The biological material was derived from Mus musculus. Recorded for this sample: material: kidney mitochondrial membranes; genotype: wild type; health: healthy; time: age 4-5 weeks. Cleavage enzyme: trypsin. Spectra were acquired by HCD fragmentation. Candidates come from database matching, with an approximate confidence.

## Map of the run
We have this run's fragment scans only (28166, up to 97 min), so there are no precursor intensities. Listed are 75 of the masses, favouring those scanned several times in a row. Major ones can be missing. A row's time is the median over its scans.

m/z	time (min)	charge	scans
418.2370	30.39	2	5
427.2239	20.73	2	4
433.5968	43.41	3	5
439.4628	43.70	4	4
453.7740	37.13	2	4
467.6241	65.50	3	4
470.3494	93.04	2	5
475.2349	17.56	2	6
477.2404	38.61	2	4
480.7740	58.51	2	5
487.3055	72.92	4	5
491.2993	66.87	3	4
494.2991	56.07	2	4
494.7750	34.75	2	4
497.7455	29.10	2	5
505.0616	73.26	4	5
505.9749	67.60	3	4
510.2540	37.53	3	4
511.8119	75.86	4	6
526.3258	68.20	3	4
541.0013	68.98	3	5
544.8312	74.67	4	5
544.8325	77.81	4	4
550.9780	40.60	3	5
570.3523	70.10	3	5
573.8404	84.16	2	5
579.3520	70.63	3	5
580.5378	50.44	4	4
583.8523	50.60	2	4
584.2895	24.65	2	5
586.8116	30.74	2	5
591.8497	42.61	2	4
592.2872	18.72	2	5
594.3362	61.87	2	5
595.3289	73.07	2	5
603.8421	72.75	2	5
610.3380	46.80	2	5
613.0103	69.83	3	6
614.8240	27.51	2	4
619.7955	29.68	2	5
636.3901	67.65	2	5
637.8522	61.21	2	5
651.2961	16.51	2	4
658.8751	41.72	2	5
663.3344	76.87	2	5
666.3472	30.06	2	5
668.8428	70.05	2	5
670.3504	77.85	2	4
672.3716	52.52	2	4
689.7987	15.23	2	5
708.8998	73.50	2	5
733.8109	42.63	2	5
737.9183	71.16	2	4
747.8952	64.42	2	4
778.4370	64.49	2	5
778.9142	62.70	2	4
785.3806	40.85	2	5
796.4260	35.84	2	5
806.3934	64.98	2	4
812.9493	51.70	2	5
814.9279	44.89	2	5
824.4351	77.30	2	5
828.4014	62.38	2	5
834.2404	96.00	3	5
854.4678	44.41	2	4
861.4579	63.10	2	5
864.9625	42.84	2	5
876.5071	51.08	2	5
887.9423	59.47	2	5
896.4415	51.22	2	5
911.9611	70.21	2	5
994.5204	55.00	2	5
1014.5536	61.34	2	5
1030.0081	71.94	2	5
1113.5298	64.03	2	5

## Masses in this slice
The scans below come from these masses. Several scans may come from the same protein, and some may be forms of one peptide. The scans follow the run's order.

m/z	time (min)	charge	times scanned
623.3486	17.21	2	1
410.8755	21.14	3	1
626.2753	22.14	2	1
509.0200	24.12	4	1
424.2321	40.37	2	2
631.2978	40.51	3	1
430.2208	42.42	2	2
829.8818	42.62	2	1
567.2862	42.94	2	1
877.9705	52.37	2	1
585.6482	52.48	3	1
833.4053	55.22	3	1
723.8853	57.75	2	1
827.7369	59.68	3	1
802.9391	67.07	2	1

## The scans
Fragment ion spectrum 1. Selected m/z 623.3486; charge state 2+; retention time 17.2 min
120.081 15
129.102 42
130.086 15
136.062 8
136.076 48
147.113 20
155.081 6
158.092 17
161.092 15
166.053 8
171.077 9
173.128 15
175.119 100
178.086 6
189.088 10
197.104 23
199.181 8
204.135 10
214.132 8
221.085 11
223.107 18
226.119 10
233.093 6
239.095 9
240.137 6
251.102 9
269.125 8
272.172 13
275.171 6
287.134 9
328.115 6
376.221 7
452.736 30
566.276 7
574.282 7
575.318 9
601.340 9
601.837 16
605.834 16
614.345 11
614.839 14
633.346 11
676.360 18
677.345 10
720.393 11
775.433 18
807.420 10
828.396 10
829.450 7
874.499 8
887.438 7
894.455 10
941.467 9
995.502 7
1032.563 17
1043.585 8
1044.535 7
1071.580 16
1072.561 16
Identified fragments:
mz,ion
158.092,y1-NH3+
175.119,y1+
197.104,b2-NH3+
214.132,b2+
287.134,y2-NH3+
575.318,y5+
614.345,parent-H2O++
614.839,parent-NH3++
676.360,y6+
775.433,y7+
829.450,b9+
874.499,y8+
1032.563,y10+
1043.585,a11+
1071.580,b11+
Top hit: GRGTVVTGTLER
Probability correct: 0.99
Competing matches: none found
From: Elongation factor Tu, mitochondrial (Tufm, Q8BFR5)

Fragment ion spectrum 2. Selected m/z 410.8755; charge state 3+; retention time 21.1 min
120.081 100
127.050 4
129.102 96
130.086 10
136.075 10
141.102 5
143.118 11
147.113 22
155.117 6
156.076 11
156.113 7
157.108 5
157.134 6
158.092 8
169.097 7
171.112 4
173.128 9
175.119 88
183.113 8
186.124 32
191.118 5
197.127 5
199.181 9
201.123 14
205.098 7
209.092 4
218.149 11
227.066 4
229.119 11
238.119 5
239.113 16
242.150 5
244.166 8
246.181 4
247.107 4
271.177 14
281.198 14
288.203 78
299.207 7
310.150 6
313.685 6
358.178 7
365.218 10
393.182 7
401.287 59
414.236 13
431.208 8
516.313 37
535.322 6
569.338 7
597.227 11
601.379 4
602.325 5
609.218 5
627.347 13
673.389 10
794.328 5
Identified fragments:
mz,ion
120.081,immonium F
129.102,y1-H2O+
130.086,y1-NH3+
147.113,y1+
183.113,y3++
201.123,y2-NH3+
218.149,y2+
239.113,b2+
365.218,y3+
535.322,y5+
597.227,b6+
Top hit: THGGEDVAVFAK
Probability correct: 0.85
Competing matches: none of these (0.15)
From: Alkaline phosphatase, tissue-nonspecific isozyme (Alpl, P09242)

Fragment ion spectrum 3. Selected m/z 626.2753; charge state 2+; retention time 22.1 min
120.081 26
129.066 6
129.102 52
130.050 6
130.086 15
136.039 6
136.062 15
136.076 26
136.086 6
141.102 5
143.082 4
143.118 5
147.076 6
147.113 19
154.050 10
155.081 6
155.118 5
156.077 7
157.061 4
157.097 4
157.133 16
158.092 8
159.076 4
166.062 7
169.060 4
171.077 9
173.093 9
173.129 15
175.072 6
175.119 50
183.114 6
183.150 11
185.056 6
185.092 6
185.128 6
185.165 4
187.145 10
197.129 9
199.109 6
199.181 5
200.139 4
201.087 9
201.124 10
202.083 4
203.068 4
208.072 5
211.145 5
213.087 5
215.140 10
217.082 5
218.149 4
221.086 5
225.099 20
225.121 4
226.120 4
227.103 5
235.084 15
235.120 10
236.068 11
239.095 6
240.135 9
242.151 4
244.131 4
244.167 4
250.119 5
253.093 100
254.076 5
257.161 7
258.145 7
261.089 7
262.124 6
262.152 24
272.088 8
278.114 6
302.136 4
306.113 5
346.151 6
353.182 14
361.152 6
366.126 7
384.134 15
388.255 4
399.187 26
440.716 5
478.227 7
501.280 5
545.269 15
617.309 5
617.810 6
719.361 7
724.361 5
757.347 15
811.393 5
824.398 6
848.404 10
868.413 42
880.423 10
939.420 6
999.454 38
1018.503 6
Identified fragments:
mz,ion
120.081,immonium F
158.092,y1-NH3+
175.119,y1+
225.099,a2+
235.084,b2-H2O+
253.093,b2+
262.152,y2+
366.126,b3-H2O+
384.134,b3+
478.227,y4+
724.361,y6+
811.393,y7+
868.413,y8+
999.454,y9+
Top hit: DHMGSFVSESR
Probability correct: 0.99
Competing matches: none found
From: Mitochondrial potassium channel ATP-binding subunit (Abcb8, Q9CXJ4)

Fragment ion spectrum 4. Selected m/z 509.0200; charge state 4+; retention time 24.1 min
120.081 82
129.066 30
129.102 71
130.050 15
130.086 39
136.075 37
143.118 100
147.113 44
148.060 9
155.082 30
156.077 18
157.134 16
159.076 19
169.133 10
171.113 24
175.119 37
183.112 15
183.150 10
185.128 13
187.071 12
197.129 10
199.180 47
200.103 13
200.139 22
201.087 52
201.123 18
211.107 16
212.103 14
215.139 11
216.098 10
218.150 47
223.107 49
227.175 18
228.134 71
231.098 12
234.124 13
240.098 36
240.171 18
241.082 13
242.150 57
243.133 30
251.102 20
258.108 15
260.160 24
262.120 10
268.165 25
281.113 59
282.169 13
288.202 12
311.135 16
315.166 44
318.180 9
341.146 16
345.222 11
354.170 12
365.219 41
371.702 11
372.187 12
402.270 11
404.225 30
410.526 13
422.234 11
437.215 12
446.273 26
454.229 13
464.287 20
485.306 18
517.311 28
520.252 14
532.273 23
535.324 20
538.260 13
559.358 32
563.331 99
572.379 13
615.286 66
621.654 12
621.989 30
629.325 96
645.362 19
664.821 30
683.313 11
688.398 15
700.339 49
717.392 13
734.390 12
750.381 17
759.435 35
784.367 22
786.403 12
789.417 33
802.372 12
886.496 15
Compared with scan 2, this peptide measures about 802.45 Da heavier. The peaks in common include that scan's y1+, y2+, y3+, y3++ and y5+.
Identified fragments:
mz,ion
120.081,immonium F
129.102,y1-H2O+
130.086,y1-NH3+
143.118,a2+
147.113,y1+
171.113,b2+
183.112,y3++
200.139,y2-H2O+
201.123,y2-NH3+
218.150,y2+
240.171,a3+
268.165,b3+
318.180,int AVF
365.219,y3+
446.273,y4-H2O+
464.287,y4+
535.324,y5+
621.654,y17+++
700.339,b13++
734.390,int PLRHET
886.496,b8-H2O+
Top hit: AVPLRHETHGGEDVAVFAK
Probability correct: 0.90
Competing matches: none found
From: Alkaline phosphatase, tissue-nonspecific isozyme (Alpl, P09242)

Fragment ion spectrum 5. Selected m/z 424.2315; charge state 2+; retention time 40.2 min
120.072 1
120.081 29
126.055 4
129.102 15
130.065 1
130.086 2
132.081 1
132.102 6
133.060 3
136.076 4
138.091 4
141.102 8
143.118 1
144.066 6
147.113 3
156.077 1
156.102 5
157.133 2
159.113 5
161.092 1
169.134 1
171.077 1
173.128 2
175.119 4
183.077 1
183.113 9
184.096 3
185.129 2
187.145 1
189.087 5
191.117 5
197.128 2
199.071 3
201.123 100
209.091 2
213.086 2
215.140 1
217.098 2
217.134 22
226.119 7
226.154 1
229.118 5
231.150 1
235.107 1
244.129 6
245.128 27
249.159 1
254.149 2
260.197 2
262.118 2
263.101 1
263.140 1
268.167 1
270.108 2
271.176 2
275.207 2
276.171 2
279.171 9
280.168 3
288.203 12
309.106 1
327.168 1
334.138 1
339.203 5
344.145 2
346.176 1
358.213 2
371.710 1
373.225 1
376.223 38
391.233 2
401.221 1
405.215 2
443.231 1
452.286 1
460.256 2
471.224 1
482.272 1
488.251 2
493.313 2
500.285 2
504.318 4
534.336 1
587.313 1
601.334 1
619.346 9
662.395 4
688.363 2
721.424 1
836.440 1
Identified fragments:
mz,ion
120.081,immonium F
132.102,y1+
201.123,a2+
217.134,int PF-CO
226.154,int KP
229.118,b2+
244.129,int DK
245.128,int PF
279.171,y2+
344.145,b3+
358.213,y3-H2O+
373.225,int KPF
376.223,y3+
488.251,int DKPF
504.318,y4+
601.334,y5-H2O+
619.346,y5+
Top hit: DLDKPFL
Probability correct: 0.95
Competing matches: none found
From: Elongation factor Tu, mitochondrial (Tufm, Q8BFR5)

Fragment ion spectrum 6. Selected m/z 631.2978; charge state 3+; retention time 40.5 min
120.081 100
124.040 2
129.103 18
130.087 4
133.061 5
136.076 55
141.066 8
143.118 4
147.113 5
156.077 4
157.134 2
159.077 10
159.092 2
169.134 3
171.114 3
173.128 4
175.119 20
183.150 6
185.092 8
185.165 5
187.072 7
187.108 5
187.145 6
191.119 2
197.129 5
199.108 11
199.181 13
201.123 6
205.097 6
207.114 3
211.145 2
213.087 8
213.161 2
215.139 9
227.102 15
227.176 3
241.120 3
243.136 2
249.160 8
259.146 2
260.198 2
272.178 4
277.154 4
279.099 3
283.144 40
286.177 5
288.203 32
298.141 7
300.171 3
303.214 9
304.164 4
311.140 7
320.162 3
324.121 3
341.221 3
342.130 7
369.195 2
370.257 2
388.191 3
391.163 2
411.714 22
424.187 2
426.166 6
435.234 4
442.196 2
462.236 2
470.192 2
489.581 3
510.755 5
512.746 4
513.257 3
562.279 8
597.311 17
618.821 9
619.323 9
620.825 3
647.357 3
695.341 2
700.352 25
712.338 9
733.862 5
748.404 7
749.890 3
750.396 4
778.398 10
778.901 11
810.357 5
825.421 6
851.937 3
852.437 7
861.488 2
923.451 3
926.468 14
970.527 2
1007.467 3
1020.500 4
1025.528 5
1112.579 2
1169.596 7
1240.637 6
Identified fragments:
mz,ion
120.081,immonium F
136.076,immonium Y
173.128,int VT-CO
175.119,y1+
185.092,int DP-CO
187.108,int SV
187.145,int TL-CO
197.129,int TL-H2O
199.108,int PE-CO
201.123,int VT
213.087,int DP
215.139,int TL
227.102,int PE
279.099,int YD
283.144,a2+
288.203,y2+
298.141,int PEA
311.140,b2+
324.121,int DPE-H2O
342.130,int DPE
426.166,b3+
442.196,int PEAGS
489.581,y14+++
597.311,y5+
620.825,y12++
712.338,y6+
733.862,y14++
825.421,y7+
926.468,y8+
1025.528,y9+
1112.579,y10+
1169.596,y11+
1240.637,y12+
Top hit: FYDPEAGSVTLDGHDLR
Probability correct: 0.99
Competing matches: none found
From: Mitochondrial potassium channel ATP-binding subunit (Abcb8, Q9CXJ4)

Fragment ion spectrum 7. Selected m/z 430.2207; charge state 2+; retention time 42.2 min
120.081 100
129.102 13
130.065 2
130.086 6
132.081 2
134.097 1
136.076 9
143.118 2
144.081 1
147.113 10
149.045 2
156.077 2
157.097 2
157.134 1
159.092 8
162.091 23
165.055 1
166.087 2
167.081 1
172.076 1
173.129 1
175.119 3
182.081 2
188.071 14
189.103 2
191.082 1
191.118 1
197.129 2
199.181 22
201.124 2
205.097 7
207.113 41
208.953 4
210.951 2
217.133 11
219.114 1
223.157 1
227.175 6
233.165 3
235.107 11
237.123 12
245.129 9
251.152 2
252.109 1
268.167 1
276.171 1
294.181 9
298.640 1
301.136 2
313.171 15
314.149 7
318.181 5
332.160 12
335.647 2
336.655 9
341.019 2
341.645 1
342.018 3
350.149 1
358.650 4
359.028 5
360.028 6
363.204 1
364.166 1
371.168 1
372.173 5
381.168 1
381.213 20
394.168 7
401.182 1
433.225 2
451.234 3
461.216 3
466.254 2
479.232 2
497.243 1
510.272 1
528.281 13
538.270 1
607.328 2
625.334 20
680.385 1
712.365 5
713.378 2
Identified fragments:
mz,ion
120.081,immonium F
129.102,y1-H2O+
130.086,y1-NH3+
147.113,y1+
207.113,a2+
217.133,int PF-CO
235.107,b2+
245.129,int PF
276.171,y2-H2O+
294.181,y2+
313.171,y5++
314.149,b3-H2O+
332.160,b3+
363.204,y3-H2O+
381.213,y3+
451.234,a4+
461.216,b4-H2O+
479.232,b4+
510.272,y4-H2O+
528.281,y4+
607.328,y5-H2O+
625.334,y5+
712.365,y6+
Top hit: FSPFSFK
Probability correct: 0.99
Competing matches: none found
From: V-type proton ATPase 116 kDa subunit a 4 (Atp6v0a4, Q920R6)

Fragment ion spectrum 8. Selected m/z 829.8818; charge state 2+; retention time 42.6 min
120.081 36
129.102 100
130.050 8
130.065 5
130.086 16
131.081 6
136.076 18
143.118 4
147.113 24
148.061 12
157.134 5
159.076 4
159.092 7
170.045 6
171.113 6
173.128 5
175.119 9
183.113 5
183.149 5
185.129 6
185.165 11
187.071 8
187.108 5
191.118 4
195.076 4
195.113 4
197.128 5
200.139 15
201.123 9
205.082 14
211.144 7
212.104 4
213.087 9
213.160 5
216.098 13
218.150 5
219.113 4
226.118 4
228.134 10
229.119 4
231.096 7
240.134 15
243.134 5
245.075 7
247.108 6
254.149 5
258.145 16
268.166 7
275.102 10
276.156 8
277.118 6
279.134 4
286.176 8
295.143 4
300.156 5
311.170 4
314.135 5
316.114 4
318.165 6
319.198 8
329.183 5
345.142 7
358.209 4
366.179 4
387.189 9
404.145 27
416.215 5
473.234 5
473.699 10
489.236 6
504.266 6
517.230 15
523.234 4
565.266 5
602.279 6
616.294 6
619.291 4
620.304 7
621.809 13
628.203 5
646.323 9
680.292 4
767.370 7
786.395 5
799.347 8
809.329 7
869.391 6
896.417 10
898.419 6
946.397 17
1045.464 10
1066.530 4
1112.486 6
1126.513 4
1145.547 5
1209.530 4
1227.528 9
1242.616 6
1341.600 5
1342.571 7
Identified fragments:
mz,ion
120.081,immonium F
130.050,y1-H2O+
148.061,y1+
187.071,y2-H2O+
205.082,y2+
300.156,y3-H2O+
318.165,y3+
358.209,b3+
473.234,b4+
620.304,b5+
767.370,b6+
896.417,b7+
1126.513,b9+
1209.530,b10-H2O+
1341.600,b11+
Top hit: KTQDFFETETNLGE
Probability correct: 0.98
Competing matches: none found
From: V-type proton ATPase 116 kDa subunit a 4 (Atp6v0a4, Q920R6)

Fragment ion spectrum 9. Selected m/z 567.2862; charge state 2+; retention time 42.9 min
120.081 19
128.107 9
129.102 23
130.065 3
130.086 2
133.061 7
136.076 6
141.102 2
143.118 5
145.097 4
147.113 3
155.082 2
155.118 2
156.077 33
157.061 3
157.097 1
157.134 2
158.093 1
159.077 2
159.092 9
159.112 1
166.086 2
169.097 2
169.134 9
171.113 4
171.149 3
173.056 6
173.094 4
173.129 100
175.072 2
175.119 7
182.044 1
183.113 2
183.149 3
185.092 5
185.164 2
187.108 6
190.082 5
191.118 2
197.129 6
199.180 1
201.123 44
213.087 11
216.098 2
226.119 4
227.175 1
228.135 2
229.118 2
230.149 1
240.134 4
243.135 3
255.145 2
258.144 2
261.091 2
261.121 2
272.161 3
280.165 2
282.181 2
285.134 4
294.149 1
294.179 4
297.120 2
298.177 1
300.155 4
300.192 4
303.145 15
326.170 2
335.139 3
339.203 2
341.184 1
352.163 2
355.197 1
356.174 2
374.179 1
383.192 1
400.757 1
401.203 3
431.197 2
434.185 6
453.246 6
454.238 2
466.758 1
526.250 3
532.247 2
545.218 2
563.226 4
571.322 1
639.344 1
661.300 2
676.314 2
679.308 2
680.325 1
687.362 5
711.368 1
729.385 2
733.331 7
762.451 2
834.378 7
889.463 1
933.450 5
Identified fragments:
mz,ion
120.081,immonium F
143.118,int GI-CO
156.077,y1+
159.077,int TG
171.113,int GI
173.129,a2+
183.113,b2-H2O+
201.123,b2+
240.134,int VTG-H2O
243.135,int IE
258.144,int VTG
261.091,int EM
272.161,int TGI
282.181,b3-H2O+
285.134,y2-H2O+
300.155,int GIE
300.192,b3+
303.145,y2+
401.203,int TGIE
431.197,int GIEM
434.185,y3+
545.218,y4-H2O+
563.226,y4+
676.314,y5+
733.331,y6+
834.378,y7+
933.450,y8+
Top hit: TVVTGIEMFH
Probability correct: 0.99
Competing matches: none found
From: Elongation factor Tu, mitochondrial (Tufm, Q8BFR5)

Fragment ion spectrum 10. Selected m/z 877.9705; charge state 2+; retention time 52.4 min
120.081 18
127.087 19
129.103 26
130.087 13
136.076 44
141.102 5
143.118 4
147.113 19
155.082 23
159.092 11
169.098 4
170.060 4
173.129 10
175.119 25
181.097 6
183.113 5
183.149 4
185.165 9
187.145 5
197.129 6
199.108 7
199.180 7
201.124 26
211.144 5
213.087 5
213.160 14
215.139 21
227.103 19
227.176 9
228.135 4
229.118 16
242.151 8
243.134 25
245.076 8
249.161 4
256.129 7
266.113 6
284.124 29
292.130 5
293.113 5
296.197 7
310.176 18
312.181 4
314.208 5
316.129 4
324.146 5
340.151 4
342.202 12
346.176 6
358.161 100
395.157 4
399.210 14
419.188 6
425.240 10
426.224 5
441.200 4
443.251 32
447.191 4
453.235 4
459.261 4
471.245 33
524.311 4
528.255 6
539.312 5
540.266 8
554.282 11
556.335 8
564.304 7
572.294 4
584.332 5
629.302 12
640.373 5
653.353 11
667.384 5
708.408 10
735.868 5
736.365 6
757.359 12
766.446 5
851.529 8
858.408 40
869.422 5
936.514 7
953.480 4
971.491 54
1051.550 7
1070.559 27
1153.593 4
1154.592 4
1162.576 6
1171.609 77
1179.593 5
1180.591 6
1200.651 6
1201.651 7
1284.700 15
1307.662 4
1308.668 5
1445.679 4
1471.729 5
Identified fragments:
mz,ion
173.129,int TV-CO
175.119,y1+
183.113,int TV-H2O
185.165,int VI-CO
199.180,int LI-CO
201.124,int TV
213.160,int VI
215.139,a2+
227.176,int LI
229.118,int DL
243.134,b2+
245.076,int ED
296.197,int ITV-H2O
312.181,y2+
314.208,int ITV
340.151,b3-H2O+
342.202,int DLI
358.161,b3+
399.210,y3+
443.251,a4+
453.235,b4-H2O+
471.245,b4+
528.255,y4+
556.335,a5+
584.332,b5+
629.302,y5+
757.359,y6+
858.408,y7+
953.480,y8-H2O+
971.491,y8+
1070.559,y9+
1153.593,y10-H2O+
1154.592,y10-NH3+
1171.609,y10+
1284.700,y11+
Top hit: LEDLITVITQTESHR
Probability correct: 0.99
Competing matches: none found
From: V-type proton ATPase 116 kDa subunit a 4 (Atp6v0a4, Q920R6)

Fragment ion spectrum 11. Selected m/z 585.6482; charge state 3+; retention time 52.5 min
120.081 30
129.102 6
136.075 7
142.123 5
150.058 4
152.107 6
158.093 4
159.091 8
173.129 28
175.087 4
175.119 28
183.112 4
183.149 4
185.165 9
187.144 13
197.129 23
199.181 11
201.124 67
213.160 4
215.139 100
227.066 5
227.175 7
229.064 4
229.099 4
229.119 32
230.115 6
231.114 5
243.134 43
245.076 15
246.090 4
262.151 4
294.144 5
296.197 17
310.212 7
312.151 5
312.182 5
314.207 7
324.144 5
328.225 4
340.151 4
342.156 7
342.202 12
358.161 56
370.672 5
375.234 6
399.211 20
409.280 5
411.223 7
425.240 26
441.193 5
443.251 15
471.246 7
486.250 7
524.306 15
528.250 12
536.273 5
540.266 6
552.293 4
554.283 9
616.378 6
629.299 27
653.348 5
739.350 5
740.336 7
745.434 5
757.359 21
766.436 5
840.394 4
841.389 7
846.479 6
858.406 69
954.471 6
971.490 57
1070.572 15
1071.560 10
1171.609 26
The same neutral mass as scan 10, at another charge and at about the same time. The peaks in common include scan 10's y1+, y3+, y4+, y5+, y6+, y7+, y8+ and y10+.
Identified fragments:
mz,ion
158.093,y1-NH3+
173.129,int TV-CO
175.119,y1+
183.112,int TV-H2O
185.165,int VI-CO
199.181,int LI-CO
201.124,int TV
213.160,int VI
215.139,a2+
227.066,int ED-H2O
227.175,int LI
229.119,int DL
230.115,int TQ
243.134,b2+
245.076,int ED
296.197,int ITV-H2O
310.212,int LIT-H2O
314.207,int ITV
328.225,int LIT
340.151,b3-H2O+
342.202,int DLI
358.161,b3+
370.672,y6-NH3++
399.211,y3+
443.251,a4+
471.246,b4+
486.250,y8++
528.250,y4+
629.299,y5+
739.350,y6-H2O+
740.336,y6-NH3+
757.359,y6+
766.436,b7-H2O+
840.394,y7-H2O+
858.406,y7+
954.471,y8-NH3+
971.490,y8+
1171.609,y10+
Top hit: LEDLITVITQTESHR
Probability correct: 0.99
Competing matches: none found
From: V-type proton ATPase 116 kDa subunit a 4 (Atp6v0a4, Q920R6)

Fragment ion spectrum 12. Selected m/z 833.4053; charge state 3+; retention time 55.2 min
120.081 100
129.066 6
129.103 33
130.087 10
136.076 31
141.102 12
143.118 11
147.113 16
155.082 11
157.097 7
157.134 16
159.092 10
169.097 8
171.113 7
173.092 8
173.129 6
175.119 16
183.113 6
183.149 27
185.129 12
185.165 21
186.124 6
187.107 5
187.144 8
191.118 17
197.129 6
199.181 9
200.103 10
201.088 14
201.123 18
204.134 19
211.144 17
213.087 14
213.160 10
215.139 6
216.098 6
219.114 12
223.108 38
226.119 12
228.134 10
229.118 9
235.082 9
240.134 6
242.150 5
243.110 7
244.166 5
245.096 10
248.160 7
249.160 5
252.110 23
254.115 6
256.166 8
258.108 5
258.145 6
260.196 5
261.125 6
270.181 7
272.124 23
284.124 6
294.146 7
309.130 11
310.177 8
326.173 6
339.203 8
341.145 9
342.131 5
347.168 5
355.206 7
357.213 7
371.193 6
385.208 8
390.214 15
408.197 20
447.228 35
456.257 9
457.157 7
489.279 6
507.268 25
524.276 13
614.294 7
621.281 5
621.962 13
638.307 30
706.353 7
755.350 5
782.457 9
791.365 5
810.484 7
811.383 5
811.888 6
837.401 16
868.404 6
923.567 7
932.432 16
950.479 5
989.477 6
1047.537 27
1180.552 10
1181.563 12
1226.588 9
Identified fragments:
mz,ion
129.103,y1-H2O+
130.087,y1-NH3+
147.113,y1+
157.134,a2+
185.129,b2+
248.160,y2+
524.276,y9++
706.353,y6+
837.401,y7+
950.479,y8+
1047.537,y9+
Top hit: ALEQGMELSGSSM[+15.9949]IPIMTEVETK isolated at M+1
Probability correct: 0.50
Competing matches: ALEQGM[+15.9949]ELSGSSMIPIMTEVETK isolated at M+1 (0.35); none of these (0.15)
From: V-type proton ATPase 116 kDa subunit a 4 (Atp6v0a4, Q920R6)

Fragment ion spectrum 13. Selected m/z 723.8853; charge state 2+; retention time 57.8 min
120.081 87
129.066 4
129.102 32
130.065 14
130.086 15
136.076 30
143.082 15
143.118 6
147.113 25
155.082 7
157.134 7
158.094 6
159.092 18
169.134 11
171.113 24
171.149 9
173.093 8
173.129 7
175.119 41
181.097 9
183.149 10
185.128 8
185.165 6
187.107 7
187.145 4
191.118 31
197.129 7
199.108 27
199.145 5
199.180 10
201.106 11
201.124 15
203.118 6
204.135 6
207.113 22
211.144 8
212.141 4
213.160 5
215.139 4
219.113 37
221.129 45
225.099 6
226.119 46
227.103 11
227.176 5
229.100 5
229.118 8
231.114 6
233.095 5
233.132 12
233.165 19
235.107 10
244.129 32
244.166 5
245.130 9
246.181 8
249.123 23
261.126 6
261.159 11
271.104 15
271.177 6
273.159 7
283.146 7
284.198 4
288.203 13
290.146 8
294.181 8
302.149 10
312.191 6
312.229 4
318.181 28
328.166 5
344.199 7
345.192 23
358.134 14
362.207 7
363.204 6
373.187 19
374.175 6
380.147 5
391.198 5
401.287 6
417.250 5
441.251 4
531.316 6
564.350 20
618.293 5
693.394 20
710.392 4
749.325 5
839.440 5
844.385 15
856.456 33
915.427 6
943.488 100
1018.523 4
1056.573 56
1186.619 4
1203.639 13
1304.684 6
Identified fragments:
mz,ion
120.081,immonium F
136.076,immonium Y
143.082,b2+
158.094,y1-NH3+
175.119,y1+
226.119,b3-H2O+
244.129,b3+
245.130,b3+ isotope
271.177,y2-NH3+
288.203,y2+
344.199,int TFL-H2O
362.207,int TFL
363.204,a4+
373.187,b4-H2O+
380.147,int SYE
391.198,b4+
401.287,y3+
564.350,y4+
693.394,y5+
856.456,y6+
943.488,y7+
1056.573,y8+
1186.619,y9-NH3+
1203.639,y9+
1304.684,y10+
Top hit: AATFLSYEYLLR
Probability correct: 0.99
Competing matches: none found
From: Solute carrier family 25 member 45 (Slc25a45, Q8CFJ7)

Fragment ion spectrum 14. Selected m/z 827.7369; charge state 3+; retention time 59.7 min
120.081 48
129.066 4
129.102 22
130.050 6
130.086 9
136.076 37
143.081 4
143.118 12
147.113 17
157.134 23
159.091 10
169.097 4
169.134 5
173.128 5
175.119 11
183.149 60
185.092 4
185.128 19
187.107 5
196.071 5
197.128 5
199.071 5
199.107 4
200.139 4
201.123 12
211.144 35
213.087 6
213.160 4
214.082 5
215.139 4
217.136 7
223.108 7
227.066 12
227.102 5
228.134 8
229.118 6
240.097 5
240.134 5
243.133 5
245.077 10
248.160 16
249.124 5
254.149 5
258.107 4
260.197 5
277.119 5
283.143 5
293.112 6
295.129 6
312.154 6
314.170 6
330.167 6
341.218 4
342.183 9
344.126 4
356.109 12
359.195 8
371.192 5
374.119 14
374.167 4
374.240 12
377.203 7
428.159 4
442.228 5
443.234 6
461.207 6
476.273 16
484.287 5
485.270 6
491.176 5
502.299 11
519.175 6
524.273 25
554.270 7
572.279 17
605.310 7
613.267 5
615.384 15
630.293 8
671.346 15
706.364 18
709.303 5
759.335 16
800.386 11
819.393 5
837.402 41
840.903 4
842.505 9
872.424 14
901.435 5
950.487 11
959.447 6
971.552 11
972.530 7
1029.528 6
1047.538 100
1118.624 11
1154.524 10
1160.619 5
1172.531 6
Identified fragments:
mz,ion
129.102,y1-H2O+
130.086,y1-NH3+
147.113,y1+
157.134,a2+
185.128,b2+
248.160,y2+
312.154,int ELS-H2O
314.170,b3+
330.167,int ELS
342.183,int MIP
359.195,y3-H2O+
371.192,int LEQ
377.203,y3+
442.228,b4+
443.234,int PIMT
461.207,int MELS
476.273,y4+
524.273,y9++
572.279,int PIMTE
605.310,y5+
613.267,b6-NH3+
630.293,b6+
671.346,int PIMTEV
706.364,y6+
759.335,b7+
819.393,y7-H2O+
837.402,y7+
872.424,b8+
950.487,y8+
959.447,b9+
1029.528,y9-H2O+
1047.538,y9+
1160.619,y10+
1172.531,b12-H2O+
Top hit: ALEQGMELSGSSMIPIMTEVETK
Probability correct: 0.99
Competing matches: none found
From: V-type proton ATPase 116 kDa subunit a 4 (Atp6v0a4, Q920R6)

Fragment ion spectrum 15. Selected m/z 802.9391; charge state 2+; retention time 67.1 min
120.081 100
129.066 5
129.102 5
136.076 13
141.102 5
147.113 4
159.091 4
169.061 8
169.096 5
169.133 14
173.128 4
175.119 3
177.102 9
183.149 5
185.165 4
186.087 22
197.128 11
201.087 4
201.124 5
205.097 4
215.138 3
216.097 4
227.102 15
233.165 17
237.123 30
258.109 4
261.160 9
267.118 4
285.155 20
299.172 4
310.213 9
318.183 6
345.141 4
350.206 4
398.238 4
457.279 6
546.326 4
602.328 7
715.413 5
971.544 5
Identified fragments:
mz,ion
120.081,immonium F
169.061,b2-NH3+
169.133,int PV-CO
173.128,int IS-CO
177.102,int GF-CO
186.087,b2+
197.128,int PV
201.124,int IS
205.097,int GF
216.097,int SQ
227.102,int EP
233.165,int FI-CO
237.123,y2+
258.109,int QE
261.160,int FI
285.155,b3+
310.213,int PVL
318.183,int IGF
345.141,int SQE
350.206,y3+
398.238,b4+
457.279,int PVLF
546.326,y5+
602.328,b6+
715.413,b7+
Top hit: GQVIGFISQEPVLFA
Probability correct: 0.99
Competing matches: none found
From: Mitochondrial potassium channel ATP-binding subunit (Abcb8, Q9CXJ4)

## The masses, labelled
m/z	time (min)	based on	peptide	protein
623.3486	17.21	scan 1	GRGTVVTGTLER	Tufm
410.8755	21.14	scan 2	THGGEDVAVFAK	Alpl
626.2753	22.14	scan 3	DHMGSFVSESR	Abcb8
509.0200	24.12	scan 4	AVPLRHETHGGEDVAVFAK	Alpl
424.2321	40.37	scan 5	DLDKPFL	Tufm
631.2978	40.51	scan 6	FYDPEAGSVTLDGHDLR	Abcb8
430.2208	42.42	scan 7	FSPFSFK	Atp6v0a4
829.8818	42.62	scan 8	KTQDFFETETNLGE	Atp6v0a4
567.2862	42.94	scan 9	TVVTGIEMFH	Tufm
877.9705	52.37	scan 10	LEDLITVITQTESHR	Atp6v0a4
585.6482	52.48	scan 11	LEDLITVITQTESHR	Atp6v0a4
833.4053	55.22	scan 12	ALEQGMELSGSSM[+15.9949]IPIMTEVETK isolated at M+1 (site uncertain)	Atp6v0a4
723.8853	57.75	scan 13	AATFLSYEYLLR	Slc25a45
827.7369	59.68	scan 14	ALEQGMELSGSSMIPIMTEVETK	Atp6v0a4
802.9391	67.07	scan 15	GQVIGFISQEPVLFA	Abcb8

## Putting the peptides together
- Scans 1, 5 and 9: 3 peptides of Elongation factor Tu, mitochondrial (Tufm, Q8BFR5). These scans cover residues 253-259, 270-281 and 301-310 of its 452 residues.
- Scans 2 and 4: 2 peptides of Alkaline phosphatase, tissue-nonspecific isozyme (Alpl, P09242). These scans cover residues 446-464 of its 524 residues.
- Scans 3, 6 and 15: 3 peptides of Mitochondrial potassium channel ATP-binding subunit (Abcb8, Q9CXJ4). These scans cover residues 164-174, 505-521 and 530-544 of its 717 residues.
- Scans 7, 8, 10, 11, 12 and 14: 4 peptides of V-type proton ATPase 116 kDa subunit a 4 (Atp6v0a4, Q920R6). These scans cover residues 133-146, 267-281, 338-360 and 818-824 of its 833 residues.